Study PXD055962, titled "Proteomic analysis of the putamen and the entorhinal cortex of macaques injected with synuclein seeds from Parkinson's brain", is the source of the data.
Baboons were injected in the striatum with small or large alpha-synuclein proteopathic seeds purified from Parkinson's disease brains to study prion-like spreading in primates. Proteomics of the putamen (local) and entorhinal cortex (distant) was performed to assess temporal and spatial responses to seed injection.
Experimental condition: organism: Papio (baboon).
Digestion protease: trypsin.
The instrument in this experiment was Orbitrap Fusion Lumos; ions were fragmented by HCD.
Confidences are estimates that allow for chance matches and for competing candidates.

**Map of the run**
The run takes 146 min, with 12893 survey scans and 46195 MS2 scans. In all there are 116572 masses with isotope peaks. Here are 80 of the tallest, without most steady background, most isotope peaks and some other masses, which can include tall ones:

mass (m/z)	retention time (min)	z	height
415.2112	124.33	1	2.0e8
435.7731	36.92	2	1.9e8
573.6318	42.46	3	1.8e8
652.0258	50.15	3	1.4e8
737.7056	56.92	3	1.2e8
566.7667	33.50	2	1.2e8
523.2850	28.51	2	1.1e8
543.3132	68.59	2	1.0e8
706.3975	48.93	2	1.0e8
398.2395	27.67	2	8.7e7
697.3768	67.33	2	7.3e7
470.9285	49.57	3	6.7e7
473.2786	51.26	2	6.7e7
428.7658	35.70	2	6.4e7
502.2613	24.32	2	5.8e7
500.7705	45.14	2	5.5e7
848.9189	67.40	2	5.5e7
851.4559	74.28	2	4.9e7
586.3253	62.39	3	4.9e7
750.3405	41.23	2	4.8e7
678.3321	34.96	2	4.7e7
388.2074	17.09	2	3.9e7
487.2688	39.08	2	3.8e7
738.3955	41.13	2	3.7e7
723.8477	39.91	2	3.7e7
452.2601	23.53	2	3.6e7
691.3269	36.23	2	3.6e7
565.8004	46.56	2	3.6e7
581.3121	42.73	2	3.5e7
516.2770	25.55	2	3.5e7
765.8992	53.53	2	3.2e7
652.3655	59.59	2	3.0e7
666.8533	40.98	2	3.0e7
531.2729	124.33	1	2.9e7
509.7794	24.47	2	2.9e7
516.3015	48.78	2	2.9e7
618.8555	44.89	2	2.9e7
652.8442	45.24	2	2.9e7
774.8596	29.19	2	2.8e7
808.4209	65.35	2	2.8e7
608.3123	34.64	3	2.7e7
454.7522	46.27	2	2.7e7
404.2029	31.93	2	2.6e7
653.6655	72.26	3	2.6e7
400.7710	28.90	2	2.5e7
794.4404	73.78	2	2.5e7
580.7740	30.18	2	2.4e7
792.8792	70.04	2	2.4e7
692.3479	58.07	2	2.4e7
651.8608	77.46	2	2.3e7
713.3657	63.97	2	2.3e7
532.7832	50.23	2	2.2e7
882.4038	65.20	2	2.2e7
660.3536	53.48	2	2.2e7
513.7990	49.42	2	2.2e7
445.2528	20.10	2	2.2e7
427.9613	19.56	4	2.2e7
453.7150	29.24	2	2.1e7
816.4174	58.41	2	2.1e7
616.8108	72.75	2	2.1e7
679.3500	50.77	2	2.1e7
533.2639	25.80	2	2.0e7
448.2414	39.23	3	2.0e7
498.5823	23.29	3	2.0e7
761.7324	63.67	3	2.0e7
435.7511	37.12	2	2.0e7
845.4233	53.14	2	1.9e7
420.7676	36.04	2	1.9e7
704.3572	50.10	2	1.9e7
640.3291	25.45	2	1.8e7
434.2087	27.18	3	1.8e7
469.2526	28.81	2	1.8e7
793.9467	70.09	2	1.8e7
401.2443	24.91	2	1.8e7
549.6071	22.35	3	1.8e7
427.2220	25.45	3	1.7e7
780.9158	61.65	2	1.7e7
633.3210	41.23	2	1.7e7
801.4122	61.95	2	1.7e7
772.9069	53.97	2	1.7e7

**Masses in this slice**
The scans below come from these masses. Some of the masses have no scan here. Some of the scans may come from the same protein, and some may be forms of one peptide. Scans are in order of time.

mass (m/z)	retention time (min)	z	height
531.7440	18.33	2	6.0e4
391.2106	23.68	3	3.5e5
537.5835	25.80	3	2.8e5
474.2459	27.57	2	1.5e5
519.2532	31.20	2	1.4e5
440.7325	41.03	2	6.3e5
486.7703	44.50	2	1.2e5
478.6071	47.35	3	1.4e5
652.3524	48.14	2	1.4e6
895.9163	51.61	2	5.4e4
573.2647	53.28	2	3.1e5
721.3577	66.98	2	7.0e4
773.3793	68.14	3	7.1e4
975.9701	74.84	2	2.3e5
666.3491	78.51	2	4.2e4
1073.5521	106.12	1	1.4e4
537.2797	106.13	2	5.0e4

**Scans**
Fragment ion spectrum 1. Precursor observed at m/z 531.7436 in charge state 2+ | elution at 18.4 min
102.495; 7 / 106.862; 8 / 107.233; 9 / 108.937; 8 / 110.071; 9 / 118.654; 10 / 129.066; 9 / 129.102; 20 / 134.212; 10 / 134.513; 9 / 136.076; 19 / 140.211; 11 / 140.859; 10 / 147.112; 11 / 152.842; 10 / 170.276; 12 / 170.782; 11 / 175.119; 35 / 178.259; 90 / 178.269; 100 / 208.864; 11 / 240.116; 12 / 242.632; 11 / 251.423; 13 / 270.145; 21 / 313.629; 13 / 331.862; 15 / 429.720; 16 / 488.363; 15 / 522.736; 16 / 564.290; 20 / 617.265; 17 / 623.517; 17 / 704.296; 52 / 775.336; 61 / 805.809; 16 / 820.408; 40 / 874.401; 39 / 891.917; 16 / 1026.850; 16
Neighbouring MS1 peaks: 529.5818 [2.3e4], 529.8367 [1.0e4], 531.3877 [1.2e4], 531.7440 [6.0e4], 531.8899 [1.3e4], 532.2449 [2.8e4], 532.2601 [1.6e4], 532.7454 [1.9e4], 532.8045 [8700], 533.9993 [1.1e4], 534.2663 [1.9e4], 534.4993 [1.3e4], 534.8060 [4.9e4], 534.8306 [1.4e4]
Sequence: STVASC[Propionamide]MHR (prob. 70%)
Protein: calcium/calmodulin-dependent protein kinase (CAMK2A, A0A2I3MCB0, Papio anubis), if the peptide is right
Ion assignments: 175.119 (y1); 617.265 (y4); 704.296 (y5); 775.336 (y6); 874.401 (y7); 270.145 (b3-H2O); 522.736 (parent-H2O++); 110.071 (imm. H)

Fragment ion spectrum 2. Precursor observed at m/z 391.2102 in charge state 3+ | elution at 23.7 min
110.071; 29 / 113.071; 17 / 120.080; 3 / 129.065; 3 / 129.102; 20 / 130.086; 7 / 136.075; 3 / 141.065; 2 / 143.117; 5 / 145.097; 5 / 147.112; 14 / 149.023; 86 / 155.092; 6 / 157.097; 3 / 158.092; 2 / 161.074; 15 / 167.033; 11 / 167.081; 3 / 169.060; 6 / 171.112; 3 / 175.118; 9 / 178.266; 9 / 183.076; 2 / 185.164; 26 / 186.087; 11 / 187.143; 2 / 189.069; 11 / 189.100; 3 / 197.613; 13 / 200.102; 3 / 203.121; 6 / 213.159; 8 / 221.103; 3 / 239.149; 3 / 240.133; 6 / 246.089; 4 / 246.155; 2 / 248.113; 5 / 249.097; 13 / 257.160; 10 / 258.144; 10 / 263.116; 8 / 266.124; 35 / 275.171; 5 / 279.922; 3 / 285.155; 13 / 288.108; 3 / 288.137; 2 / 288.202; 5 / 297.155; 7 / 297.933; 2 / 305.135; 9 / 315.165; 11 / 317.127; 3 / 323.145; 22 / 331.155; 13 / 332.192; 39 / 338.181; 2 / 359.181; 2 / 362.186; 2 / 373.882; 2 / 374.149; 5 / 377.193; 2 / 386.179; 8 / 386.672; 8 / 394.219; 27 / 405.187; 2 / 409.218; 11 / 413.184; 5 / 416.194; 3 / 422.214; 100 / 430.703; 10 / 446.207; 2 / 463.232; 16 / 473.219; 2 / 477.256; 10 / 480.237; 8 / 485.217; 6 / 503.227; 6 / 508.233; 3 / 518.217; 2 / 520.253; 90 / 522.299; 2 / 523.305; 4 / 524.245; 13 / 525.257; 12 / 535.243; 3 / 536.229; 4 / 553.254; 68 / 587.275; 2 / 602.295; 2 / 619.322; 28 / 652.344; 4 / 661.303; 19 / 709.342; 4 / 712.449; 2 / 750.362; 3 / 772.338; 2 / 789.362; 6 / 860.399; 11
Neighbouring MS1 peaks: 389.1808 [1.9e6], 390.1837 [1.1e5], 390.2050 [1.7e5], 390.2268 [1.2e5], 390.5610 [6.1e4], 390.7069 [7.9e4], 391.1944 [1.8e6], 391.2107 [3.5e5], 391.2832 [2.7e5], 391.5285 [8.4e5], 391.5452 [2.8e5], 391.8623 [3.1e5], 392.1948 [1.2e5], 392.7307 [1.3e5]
Sequence: VLVAQHDAYR (prob. 99%)
Protein: Electron transfer flavoprotein subunit alpha (ETFA, A0A2I3MFF4, Papio anubis)
Ion assignments: 175.118 (y1); 338.181 (y2); 409.218 (y3); 524.245 (y4); 661.303 (y5); 331.155 (y5++); 789.362 (y6); 860.399 (y7); 430.703 (y7++); 480.237 (y8++); 213.159 (b2); 158.092 (y1-NH3); 772.338 (y6-NH3); 386.179 (y6-H2O++); 386.672 (y6-NH3++); 185.164 (a2); 110.071 (imm. H); 136.075 (imm. Y)

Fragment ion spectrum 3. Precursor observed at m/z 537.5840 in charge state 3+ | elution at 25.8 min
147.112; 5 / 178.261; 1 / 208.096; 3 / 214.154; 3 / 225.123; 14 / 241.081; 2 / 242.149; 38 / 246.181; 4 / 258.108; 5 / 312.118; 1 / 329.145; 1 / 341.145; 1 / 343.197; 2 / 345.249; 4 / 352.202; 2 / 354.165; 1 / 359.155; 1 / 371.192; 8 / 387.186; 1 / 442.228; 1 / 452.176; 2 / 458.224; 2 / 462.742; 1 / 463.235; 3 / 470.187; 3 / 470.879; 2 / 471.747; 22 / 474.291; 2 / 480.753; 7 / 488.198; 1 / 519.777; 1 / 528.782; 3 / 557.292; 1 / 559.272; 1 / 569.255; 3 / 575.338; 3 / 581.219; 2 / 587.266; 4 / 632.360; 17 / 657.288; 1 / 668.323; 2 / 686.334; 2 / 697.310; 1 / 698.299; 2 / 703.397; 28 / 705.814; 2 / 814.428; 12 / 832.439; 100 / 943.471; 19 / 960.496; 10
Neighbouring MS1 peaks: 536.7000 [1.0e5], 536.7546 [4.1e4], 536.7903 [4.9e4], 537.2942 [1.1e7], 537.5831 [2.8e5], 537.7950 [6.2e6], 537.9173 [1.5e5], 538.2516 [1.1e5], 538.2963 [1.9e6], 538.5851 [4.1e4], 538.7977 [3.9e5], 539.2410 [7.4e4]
Sequence: LSPNDEDIHTANER (prob. 60%); else TEQEVVEGM[Oxidation]DISTR as its M+1 isotope (prob. 20%)
Another sequence also explains some of the peaks.
Protein: Argininosuccinate lyase (ASL, A0A8I5R8Z7, Papio anubis), if the peptide is right
Ion assignments, taking the likeliest candidate: 657.288 (y11++); 705.814 (y12++); 470.879 (y12+++); 697.310 (y12-NH3++)
Apparently also in the isolation window: IQEAGTEVVK, charge 2, m/z 537.29; its peaks: 147.112 (y1); 242.149 (b2); 246.181 (y2); 345.249 (y3); 371.192 (b3); 442.228 (b4); 474.291 (y4); 575.338 (y5); 632.360 (y6); 703.397 (y7); 832.439 (y8); 960.496 (y9)

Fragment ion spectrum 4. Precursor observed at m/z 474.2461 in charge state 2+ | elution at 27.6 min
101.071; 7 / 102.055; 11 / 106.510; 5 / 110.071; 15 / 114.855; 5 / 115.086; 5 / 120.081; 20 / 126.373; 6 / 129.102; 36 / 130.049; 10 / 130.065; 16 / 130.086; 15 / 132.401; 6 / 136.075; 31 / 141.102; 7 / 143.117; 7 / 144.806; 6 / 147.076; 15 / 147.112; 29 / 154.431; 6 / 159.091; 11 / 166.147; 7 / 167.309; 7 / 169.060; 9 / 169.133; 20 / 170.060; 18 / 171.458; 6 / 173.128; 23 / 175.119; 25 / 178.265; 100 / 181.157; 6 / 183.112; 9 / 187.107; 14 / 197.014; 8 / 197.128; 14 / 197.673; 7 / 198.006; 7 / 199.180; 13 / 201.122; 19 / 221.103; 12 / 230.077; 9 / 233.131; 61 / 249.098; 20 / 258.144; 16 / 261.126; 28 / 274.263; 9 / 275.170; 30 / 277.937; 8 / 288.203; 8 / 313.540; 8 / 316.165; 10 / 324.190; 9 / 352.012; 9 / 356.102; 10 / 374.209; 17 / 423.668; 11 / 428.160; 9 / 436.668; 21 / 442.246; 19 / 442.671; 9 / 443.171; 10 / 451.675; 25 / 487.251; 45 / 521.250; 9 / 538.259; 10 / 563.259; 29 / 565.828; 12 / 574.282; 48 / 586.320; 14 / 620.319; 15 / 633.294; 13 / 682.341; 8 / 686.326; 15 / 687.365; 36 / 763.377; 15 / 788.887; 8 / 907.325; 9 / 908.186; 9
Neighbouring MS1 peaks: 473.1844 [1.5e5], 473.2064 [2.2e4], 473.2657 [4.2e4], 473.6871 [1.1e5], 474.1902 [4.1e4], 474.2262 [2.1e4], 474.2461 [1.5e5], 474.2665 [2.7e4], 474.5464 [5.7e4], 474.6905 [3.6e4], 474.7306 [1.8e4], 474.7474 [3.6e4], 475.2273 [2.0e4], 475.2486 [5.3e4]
Sequence: M[Oxidation]LLSPDQK (prob. 99%)
Protein: Hepatic and glial cell adhesion molecule (HEPACAM, A0A096MPM8, Papio anubis)
Ion assignments: 147.112 (y1); 275.170 (y2); 487.251 (y4); 574.282 (y5); 687.365 (y6); 261.126 (b2); 374.209 (b3); 129.102 (y1-H2O); 130.086 (y1-NH3); 258.144 (y2-NH3); 197.128 (b2-CH4SO); 233.131 (a2); 442.246 (parent-CH4SO++); 101.071 (imm. Q)

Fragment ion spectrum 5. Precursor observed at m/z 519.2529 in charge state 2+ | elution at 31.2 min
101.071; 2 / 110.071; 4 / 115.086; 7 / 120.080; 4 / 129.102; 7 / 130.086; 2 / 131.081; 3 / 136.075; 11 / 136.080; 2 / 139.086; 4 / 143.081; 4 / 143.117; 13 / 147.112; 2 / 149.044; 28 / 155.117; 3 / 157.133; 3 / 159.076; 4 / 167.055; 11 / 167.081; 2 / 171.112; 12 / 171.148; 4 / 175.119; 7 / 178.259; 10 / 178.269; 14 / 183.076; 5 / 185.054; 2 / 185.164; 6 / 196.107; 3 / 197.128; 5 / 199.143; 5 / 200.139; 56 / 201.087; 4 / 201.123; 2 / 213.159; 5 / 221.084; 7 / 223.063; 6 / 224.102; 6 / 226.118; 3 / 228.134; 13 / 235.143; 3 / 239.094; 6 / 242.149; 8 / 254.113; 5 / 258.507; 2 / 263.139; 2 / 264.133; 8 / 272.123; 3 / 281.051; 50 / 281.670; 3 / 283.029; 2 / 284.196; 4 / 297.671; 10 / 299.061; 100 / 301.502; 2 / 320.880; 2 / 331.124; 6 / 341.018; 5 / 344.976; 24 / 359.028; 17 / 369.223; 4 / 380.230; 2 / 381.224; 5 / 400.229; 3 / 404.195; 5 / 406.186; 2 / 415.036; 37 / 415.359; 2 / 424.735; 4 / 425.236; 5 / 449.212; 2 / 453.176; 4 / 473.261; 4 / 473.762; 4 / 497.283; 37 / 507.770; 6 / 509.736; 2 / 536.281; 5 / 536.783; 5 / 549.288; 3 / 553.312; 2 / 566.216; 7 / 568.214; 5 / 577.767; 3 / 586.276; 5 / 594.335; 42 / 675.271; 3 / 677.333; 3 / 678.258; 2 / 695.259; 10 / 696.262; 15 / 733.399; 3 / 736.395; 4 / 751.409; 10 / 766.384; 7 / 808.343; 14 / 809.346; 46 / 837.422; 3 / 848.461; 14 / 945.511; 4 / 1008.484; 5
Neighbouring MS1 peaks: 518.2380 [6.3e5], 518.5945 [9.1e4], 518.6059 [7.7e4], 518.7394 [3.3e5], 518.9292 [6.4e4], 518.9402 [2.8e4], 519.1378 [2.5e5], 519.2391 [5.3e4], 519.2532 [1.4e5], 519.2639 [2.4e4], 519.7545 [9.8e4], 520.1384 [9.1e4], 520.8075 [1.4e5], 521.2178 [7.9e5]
Sequence: [Acetyl]-ASAGDPPAGPR (prob. 90%)
Protein: Ras-related protein Rab-3 (RAB3D, A0A2I3MXN8, Papio anubis)
Ion assignments: 175.119 (y1); 400.229 (y4); 497.283 (y5); 594.335 (y6); 297.671 (y6++); 766.384 (y8); 837.422 (y9); 201.087 (b2); 272.123 (b3); 183.076 (b2-H2O); 254.113 (b3-H2O)

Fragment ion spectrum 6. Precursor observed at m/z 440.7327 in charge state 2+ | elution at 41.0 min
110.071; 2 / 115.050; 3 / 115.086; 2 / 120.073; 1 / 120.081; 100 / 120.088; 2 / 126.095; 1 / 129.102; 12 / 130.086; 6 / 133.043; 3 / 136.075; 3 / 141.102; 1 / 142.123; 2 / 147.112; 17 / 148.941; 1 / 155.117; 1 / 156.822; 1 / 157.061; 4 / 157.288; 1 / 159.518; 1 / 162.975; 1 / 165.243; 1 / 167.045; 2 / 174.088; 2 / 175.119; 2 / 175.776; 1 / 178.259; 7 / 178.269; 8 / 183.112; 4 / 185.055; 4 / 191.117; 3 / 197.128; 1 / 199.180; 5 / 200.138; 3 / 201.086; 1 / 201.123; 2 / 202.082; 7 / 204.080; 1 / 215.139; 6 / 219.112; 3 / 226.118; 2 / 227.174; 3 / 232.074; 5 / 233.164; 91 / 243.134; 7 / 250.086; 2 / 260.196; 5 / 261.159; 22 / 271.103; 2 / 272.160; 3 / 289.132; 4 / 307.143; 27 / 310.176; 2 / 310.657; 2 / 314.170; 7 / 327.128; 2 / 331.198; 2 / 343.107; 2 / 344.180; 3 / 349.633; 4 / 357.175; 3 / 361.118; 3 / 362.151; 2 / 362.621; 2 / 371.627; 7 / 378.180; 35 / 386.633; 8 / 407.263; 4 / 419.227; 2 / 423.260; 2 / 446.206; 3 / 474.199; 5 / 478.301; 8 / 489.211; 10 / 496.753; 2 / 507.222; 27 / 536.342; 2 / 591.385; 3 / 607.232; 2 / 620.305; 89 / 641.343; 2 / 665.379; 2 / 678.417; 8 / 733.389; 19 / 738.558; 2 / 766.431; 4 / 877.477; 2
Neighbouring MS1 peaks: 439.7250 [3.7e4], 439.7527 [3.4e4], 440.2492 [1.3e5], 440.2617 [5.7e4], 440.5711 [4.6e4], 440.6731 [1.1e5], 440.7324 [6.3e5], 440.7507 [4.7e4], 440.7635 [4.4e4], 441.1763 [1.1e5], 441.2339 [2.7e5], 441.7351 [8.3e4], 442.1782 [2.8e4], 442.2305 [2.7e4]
Sequence: FLLEAC[Carbamidomethyl]K (prob. 98%)
Protein: glutaminase (GLS, A0A096NG62, Papio anubis)
Ion assignments: 147.112 (y1); 307.143 (y2); 378.180 (y3); 507.222 (y4); 620.305 (y5); 310.657 (y5++); 733.389 (y6); 261.159 (b2); 129.102 (y1-H2O); 130.086 (y1-NH3); 289.132 (y2-H2O); 489.211 (y4-H2O); 233.164 (a2); 199.180 (LL-CO internal); 201.086 (EA internal); 204.080 (AC[Carbamidomethyl]-CO internal); 215.139 (LE-CO internal); 227.174 (LL internal); 232.074 (AC[Carbamidomethyl] internal); 243.134 (LE internal); 314.170 (LEA internal); 343.107 (EAC[Carbamidomethyl]-H2O internal); 361.118 (EAC[Carbamidomethyl] internal); 474.199 (LEAC[Carbamidomethyl] internal); 120.081 (imm. F); 133.043 (imm. C(cam))
Apparently also in the isolation window: SNSLAFIK, charge 2, m/z 440.25; its peaks: 202.082 (b2); 260.196 (y2); 407.263 (y3); 478.301 (y4); 591.385 (y5); 678.417 (y6)

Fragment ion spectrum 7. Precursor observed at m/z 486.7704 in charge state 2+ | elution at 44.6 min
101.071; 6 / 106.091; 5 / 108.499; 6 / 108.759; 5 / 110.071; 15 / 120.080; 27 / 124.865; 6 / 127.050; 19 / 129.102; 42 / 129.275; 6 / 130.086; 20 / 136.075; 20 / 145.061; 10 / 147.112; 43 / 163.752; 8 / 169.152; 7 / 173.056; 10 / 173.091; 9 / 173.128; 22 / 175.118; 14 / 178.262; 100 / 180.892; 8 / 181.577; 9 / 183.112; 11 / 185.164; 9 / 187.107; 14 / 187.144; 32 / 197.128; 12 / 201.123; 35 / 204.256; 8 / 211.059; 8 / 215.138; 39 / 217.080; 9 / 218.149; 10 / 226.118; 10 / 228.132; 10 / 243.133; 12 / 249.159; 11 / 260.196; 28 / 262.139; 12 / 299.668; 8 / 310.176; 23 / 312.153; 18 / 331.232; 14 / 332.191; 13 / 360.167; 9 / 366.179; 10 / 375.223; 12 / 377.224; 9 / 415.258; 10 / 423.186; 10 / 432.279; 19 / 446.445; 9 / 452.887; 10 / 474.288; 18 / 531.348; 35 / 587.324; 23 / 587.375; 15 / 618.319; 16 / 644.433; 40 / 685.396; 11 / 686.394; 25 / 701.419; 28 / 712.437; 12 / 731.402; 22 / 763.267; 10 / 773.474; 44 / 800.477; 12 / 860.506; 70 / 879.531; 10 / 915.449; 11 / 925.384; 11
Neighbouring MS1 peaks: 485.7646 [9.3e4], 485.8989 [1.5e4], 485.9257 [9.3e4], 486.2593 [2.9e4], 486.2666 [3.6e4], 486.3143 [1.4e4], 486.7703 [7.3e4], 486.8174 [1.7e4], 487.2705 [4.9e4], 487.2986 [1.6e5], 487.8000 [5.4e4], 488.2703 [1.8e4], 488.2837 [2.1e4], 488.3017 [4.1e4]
Sequence: GDVNIVDLK (prob. 99%)
Protein: Phosphodiesterase (PDE1A, A0A2I3N850, Papio anubis)
Ion assignments: 147.112 (y1); 260.196 (y2); 375.223 (y3); 474.288 (y4); 587.375 (y5); 701.419 (y6); 800.477 (y7); 173.056 (b2); 129.102 (y1-H2O); 130.086 (y1-NH3); 145.061 (a2)
Apparently also in the isolation window: LSEIVTLAK, charge 2, m/z 487.30; its peaks: 201.123 (b2); 218.149 (y2); 331.232 (y3); 432.279 (y4); 531.348 (y5); 644.433 (y6); 773.474 (y7); 860.506 (y8)

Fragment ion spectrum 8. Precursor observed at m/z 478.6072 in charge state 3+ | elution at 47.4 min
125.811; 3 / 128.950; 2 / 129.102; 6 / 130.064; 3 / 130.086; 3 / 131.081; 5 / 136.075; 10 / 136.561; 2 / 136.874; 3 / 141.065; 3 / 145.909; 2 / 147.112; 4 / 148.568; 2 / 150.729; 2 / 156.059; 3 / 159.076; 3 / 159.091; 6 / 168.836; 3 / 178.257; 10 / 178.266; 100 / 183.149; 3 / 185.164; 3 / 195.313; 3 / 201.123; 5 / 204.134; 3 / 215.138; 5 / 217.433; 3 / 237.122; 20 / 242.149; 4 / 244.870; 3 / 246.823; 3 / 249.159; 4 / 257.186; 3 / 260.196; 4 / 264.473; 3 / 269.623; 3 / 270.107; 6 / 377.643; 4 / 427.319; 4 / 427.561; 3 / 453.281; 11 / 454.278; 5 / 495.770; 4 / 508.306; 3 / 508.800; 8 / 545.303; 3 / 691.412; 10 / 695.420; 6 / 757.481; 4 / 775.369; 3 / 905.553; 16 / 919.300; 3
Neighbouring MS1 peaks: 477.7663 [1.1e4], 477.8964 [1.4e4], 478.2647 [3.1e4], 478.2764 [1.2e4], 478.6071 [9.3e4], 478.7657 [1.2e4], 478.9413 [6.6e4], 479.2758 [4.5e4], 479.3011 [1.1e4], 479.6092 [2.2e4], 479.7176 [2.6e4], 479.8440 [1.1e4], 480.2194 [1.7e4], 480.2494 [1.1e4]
Sequence: ASEIQPLQLHIGK (prob. 99%)
Protein: Major facilitator superfamily domain-containing protein 6 (MFSD6, A0A096NMQ6, Papio anubis)
Ion assignments: 147.112 (y1); 204.134 (y2); 454.278 (y4); 695.420 (y6); 905.553 (y8); 453.281 (y8++); 159.076 (b2); 129.102 (y1-H2O); 130.086 (y1-NH3); 508.800 (y9-NH3++); 141.065 (b2-H2O); 270.107 (b3-H2O); 131.081 (a2)

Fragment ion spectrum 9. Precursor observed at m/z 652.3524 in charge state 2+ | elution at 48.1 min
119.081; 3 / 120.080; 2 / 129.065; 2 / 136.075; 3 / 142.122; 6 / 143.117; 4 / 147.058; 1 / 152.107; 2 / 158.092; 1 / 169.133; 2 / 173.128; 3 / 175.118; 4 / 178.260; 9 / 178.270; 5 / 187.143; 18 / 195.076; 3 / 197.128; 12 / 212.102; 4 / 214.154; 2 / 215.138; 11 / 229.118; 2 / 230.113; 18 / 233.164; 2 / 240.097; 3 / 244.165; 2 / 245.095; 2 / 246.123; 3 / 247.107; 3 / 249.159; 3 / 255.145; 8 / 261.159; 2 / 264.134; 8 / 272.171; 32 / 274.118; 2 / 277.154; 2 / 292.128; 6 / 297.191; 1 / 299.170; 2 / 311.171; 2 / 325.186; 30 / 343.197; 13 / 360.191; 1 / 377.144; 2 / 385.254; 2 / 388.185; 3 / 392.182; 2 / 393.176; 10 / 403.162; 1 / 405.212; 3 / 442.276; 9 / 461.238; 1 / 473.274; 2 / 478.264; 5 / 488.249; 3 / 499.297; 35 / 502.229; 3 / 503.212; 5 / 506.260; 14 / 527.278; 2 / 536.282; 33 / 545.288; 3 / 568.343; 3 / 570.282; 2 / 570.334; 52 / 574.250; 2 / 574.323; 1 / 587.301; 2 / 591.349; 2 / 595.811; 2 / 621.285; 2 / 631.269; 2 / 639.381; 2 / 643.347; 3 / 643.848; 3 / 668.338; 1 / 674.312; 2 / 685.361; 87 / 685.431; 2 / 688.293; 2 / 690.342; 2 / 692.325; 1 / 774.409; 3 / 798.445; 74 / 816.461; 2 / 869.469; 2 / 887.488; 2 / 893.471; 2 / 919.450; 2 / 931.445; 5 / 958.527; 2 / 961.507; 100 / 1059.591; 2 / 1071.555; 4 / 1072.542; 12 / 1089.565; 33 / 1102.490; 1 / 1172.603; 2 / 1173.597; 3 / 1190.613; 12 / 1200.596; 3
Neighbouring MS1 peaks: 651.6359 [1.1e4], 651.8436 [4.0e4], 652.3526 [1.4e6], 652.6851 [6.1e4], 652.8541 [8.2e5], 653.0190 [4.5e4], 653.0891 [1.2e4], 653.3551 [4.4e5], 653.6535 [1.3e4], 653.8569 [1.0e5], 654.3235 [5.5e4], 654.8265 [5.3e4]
Sequence: ITQYLDAGGIPR (prob. 99%)
Protein: calcium/calmodulin-dependent protein kinase (CAMK2A, A0A2I3MCB0, Papio anubis)
Ion assignments: 175.118 (y1); 272.171 (y2); 385.254 (y3); 442.276 (y4); 499.297 (y5); 570.334 (y6); 685.361 (y7); 798.445 (y8); 961.507 (y9); 1089.565 (y10); 545.288 (y10++); 1190.613 (y11); 595.811 (y11++); 215.138 (b2); 343.197 (b3); 506.260 (b4); 919.450 (b9); 158.092 (y1-NH3); 255.145 (y2-NH3); 277.154 (y6-NH3++); 668.338 (y7-NH3); 1071.555 (y10-H2O); 1072.542 (y10-NH3); 536.282 (y10-H2O++); 1172.603 (y11-H2O); 1173.597 (y11-NH3); 587.301 (y11-NH3++); 197.128 (b2-H2O); 325.186 (b3-H2O); 488.249 (b4-H2O); 187.143 (a2); 478.264 (a4); 643.347 (parent-H2O++); 129.065 (AG internal); 212.102 (TQ-H2O internal); 229.118 (LD internal); 230.113 (TQ internal); 264.134 (QY-CO internal); 292.128 (QY internal); 299.170 (AGGI internal); 392.182 (YLD internal); 393.176 (TQY internal); 405.212 (QYL internal); 136.075 (imm. Y); 643.848 (parent-H2O++ isotope)

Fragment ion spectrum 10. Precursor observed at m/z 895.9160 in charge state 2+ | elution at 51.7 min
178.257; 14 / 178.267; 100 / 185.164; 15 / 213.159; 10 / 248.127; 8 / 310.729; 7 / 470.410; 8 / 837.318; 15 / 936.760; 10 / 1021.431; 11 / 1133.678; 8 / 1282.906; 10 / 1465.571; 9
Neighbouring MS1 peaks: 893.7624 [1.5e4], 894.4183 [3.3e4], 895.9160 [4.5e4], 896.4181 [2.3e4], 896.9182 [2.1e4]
Sequence: VLLGEEEALEDDSESR (prob. 90%)
Protein: Huntingtin (HTT, A0A096ML42, Papio anubis)
Ion assignments: 837.318 (y7); 1021.431 (y9); 1465.571 (y13); 213.159 (b2); 185.164 (a2)

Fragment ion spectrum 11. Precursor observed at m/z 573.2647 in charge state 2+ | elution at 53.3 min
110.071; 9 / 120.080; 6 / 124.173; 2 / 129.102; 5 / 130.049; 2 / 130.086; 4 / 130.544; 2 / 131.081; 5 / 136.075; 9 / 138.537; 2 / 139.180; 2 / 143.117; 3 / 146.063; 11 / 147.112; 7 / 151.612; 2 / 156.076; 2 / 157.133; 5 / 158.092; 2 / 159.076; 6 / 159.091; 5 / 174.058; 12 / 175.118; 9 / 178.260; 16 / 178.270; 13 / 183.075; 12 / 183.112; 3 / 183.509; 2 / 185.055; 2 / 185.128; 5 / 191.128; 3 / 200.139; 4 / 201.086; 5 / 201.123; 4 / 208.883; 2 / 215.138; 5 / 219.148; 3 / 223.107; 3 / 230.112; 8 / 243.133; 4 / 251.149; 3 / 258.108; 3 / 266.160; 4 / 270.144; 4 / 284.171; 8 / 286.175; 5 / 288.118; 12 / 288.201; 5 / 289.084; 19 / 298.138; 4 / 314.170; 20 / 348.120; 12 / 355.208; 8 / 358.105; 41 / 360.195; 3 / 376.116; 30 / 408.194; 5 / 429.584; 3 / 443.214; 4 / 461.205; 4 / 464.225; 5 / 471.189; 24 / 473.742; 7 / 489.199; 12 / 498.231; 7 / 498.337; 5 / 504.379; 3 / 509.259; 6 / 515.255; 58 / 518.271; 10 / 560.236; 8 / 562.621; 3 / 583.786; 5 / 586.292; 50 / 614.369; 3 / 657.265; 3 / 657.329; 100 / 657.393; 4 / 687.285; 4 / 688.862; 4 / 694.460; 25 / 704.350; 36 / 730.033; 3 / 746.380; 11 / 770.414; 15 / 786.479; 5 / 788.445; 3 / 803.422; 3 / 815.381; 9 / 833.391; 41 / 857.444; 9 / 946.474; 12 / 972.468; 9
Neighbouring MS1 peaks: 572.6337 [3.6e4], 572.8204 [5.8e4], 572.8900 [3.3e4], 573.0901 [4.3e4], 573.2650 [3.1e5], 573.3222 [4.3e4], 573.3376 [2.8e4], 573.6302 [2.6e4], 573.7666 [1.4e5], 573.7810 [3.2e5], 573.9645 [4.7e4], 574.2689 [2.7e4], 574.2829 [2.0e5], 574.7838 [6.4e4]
Sequence: [Acetyl]-MDSLAAPQDR (prob. 99%)
Protein: Septin (A0A2I3ND30, Papio anubis)
Ion assignments: 175.118 (y1); 515.255 (y4); 586.292 (y5); 657.329 (y6); 770.414 (y7); 857.444 (y8); 972.468 (y9); 174.058 (b1); 289.084 (b2); 376.116 (b3); 489.199 (b4); 560.236 (b5); 158.092 (y1-NH3); 498.231 (y4-NH3); 358.105 (b3-H2O); 471.189 (b4-H2O); 146.063 (a1); 348.120 (a3); 461.205 (a4); 157.133 (LA-CO internal); 183.112 (SL-H2O internal); 185.128 (LA internal); 201.123 (SL internal)

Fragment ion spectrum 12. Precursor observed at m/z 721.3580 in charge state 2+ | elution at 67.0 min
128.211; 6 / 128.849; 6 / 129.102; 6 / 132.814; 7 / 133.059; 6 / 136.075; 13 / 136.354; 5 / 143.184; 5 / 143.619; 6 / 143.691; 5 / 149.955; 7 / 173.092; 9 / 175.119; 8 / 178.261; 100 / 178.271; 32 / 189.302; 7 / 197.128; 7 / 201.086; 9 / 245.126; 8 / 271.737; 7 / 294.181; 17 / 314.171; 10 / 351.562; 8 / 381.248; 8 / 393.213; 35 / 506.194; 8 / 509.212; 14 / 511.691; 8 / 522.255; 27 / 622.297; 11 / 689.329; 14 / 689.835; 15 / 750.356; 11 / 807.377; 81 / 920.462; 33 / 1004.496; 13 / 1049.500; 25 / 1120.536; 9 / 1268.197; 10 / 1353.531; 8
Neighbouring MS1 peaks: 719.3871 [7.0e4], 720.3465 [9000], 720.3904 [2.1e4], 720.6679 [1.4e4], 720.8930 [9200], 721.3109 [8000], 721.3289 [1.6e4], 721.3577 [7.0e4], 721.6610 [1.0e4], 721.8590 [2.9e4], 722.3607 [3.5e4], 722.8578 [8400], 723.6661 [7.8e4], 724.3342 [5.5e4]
Sequence: [Gln->pyro-Glu]-QPIAEIGQIC[Carbamidomethyl]SSR (prob. 99%)
Protein: Cysteine desulfurase (NFS1, B0CM84, Papio anubis)
Ion assignments: 175.119 (y1); 509.212 (y4); 622.297 (y5); 750.356 (y6); 807.377 (y7); 920.462 (y8); 1049.500 (y9); 1120.536 (y10); 393.213 (b4); 522.255 (b5); 245.126 (y2-NH3); 294.181 (a3); 173.092 (AE-CO internal); 201.086 (AE internal); 314.171 (IAE internal)

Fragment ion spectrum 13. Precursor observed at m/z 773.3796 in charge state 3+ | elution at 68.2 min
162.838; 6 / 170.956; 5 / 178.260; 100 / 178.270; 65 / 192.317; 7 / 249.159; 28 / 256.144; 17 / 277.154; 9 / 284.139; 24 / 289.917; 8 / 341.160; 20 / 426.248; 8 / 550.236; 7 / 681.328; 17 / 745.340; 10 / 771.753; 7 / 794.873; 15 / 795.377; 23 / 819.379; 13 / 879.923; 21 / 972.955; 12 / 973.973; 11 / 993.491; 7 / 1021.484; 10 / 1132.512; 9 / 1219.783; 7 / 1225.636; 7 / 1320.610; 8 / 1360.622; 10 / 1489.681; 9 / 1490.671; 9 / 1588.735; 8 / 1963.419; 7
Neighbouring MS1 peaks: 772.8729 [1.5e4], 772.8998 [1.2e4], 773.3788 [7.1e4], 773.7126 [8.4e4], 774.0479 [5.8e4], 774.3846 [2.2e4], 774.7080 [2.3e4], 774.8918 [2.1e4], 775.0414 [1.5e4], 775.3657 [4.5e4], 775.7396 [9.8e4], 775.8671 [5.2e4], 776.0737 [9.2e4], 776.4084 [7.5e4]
Sequence: no peptide assigned

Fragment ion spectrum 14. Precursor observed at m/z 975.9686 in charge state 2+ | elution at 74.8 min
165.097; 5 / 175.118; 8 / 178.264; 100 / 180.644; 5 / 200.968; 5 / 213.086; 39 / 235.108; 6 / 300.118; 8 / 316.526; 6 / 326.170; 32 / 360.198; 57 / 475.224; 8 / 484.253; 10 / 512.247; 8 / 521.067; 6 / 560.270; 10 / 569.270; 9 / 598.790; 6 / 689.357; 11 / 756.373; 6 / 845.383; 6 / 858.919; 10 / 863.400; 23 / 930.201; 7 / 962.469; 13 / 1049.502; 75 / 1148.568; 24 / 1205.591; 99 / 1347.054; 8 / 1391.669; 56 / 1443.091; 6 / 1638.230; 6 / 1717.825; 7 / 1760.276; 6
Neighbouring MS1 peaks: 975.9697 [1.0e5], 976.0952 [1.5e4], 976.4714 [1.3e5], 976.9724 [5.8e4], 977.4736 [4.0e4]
Sequence: FSPDLWGVSVC[Propionamide]TIDGQR (prob. 90%)
Protein: glutaminase (GLS, A0A096NG62, Papio anubis)
Ion assignments: 175.118 (y1); 360.198 (y3); 475.224 (y4); 689.357 (y6); 863.400 (y7); 962.469 (y8); 1049.502 (y9); 1148.568 (y10); 1205.591 (y11); 1391.669 (y12); 858.919 (y15++); 235.108 (b2); 560.270 (b5); 845.383 (y7-H2O); 213.086 (PD internal); 300.118 (SPD internal); 326.170 (PDL internal); 512.247 (PDLW internal); 569.270 (PDLWG internal)

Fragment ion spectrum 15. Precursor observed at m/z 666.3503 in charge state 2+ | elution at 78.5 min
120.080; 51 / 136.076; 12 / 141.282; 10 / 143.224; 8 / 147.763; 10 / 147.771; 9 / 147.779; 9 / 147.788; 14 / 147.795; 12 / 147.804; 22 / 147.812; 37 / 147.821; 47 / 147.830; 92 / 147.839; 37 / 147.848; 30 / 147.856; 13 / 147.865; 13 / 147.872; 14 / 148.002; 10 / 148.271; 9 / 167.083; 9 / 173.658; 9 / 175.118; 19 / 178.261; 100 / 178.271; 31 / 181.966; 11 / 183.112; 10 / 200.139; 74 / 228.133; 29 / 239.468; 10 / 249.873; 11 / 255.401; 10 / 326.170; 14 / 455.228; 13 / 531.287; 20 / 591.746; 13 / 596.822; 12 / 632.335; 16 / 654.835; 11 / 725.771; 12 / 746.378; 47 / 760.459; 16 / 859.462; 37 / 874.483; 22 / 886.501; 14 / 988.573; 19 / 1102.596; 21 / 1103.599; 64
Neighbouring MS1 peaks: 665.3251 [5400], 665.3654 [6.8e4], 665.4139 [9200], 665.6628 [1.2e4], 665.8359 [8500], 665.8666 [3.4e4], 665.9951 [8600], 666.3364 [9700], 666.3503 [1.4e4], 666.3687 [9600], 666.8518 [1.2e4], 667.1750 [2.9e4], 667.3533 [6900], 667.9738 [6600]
Sequence: [Gln->pyro-Glu]-QITFLNTQIDR (prob. 99%)
Protein: Regulator of G protein signaling 6 (RGS6, A0A2I3LTQ5, Papio anubis)
Ion assignments: 175.118 (y1); 531.287 (y4); 632.335 (y5); 746.378 (y6); 859.462 (y7); 326.170 (b3); 455.228 (b4-H2O); 120.080 (imm. F)

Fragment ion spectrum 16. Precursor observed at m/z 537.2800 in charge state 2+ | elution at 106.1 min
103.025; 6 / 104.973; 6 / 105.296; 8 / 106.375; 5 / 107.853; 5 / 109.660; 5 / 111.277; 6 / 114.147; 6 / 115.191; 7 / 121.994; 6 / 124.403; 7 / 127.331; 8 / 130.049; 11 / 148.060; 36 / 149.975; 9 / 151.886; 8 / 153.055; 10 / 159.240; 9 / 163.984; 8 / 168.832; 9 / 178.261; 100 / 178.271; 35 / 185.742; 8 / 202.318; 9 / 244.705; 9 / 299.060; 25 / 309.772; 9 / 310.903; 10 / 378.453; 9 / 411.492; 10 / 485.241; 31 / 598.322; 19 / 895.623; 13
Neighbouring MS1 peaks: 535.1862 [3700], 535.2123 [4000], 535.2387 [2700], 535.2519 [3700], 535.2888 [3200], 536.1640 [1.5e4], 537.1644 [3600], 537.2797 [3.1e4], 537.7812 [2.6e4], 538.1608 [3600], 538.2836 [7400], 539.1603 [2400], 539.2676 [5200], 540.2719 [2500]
Sequence: [Gln->pyro-Glu]-QLLM[Oxidation]LQSLE (prob. 90%)
Protein: AP complex subunit sigma (AP2S1, A0A2I3MHF3, Papio anubis)
Ion assignments: 148.060 (y1); 485.241 (b4); 598.322 (b5); 130.049 (y1-H2O)

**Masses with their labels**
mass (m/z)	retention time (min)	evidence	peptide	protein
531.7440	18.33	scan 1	STVASC[Propionamide]MHR (uncertain)	CAMK2A, if the peptide is right
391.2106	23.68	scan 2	VLVAQHDAYR	ETFA
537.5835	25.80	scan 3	LSPNDEDIHTANER (uncertain)	ASL, if the peptide is right
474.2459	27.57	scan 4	M[Oxidation]LLSPDQK	HEPACAM
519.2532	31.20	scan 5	[Acetyl]-ASAGDPPAGPR	RAB3D
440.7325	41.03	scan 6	FLLEAC[Carbamidomethyl]K	GLS
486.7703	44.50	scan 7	GDVNIVDLK	PDE1A
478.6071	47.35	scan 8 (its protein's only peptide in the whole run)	ASEIQPLQLHIGK	MFSD6 (rests on one peptide)
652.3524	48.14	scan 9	ITQYLDAGGIPR	CAMK2A
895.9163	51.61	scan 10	VLLGEEEALEDDSESR	HTT
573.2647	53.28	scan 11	[Acetyl]-MDSLAAPQDR	Septin (A0A2I3ND30)
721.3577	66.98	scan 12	[Gln->pyro-Glu]-QPIAEIGQIC[Carbamidomethyl]SSR	NFS1
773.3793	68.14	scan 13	unassigned	-
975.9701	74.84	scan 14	FSPDLWGVSVC[Propionamide]TIDGQR	GLS
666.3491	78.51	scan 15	[Gln->pyro-Glu]-QITFLNTQIDR	RGS6
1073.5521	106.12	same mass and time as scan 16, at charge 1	[Gln->pyro-Glu]-QLLM[Oxidation]LQSLE	AP2S1
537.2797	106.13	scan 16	[Gln->pyro-Glu]-QLLM[Oxidation]LQSLE	AP2S1

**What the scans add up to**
- Scans 6 and 14: 2 peptides of glutaminase (GLS, A0A096NG62, Papio anubis). These scans cover residues 256-272 and 424-430 of its 489 residues.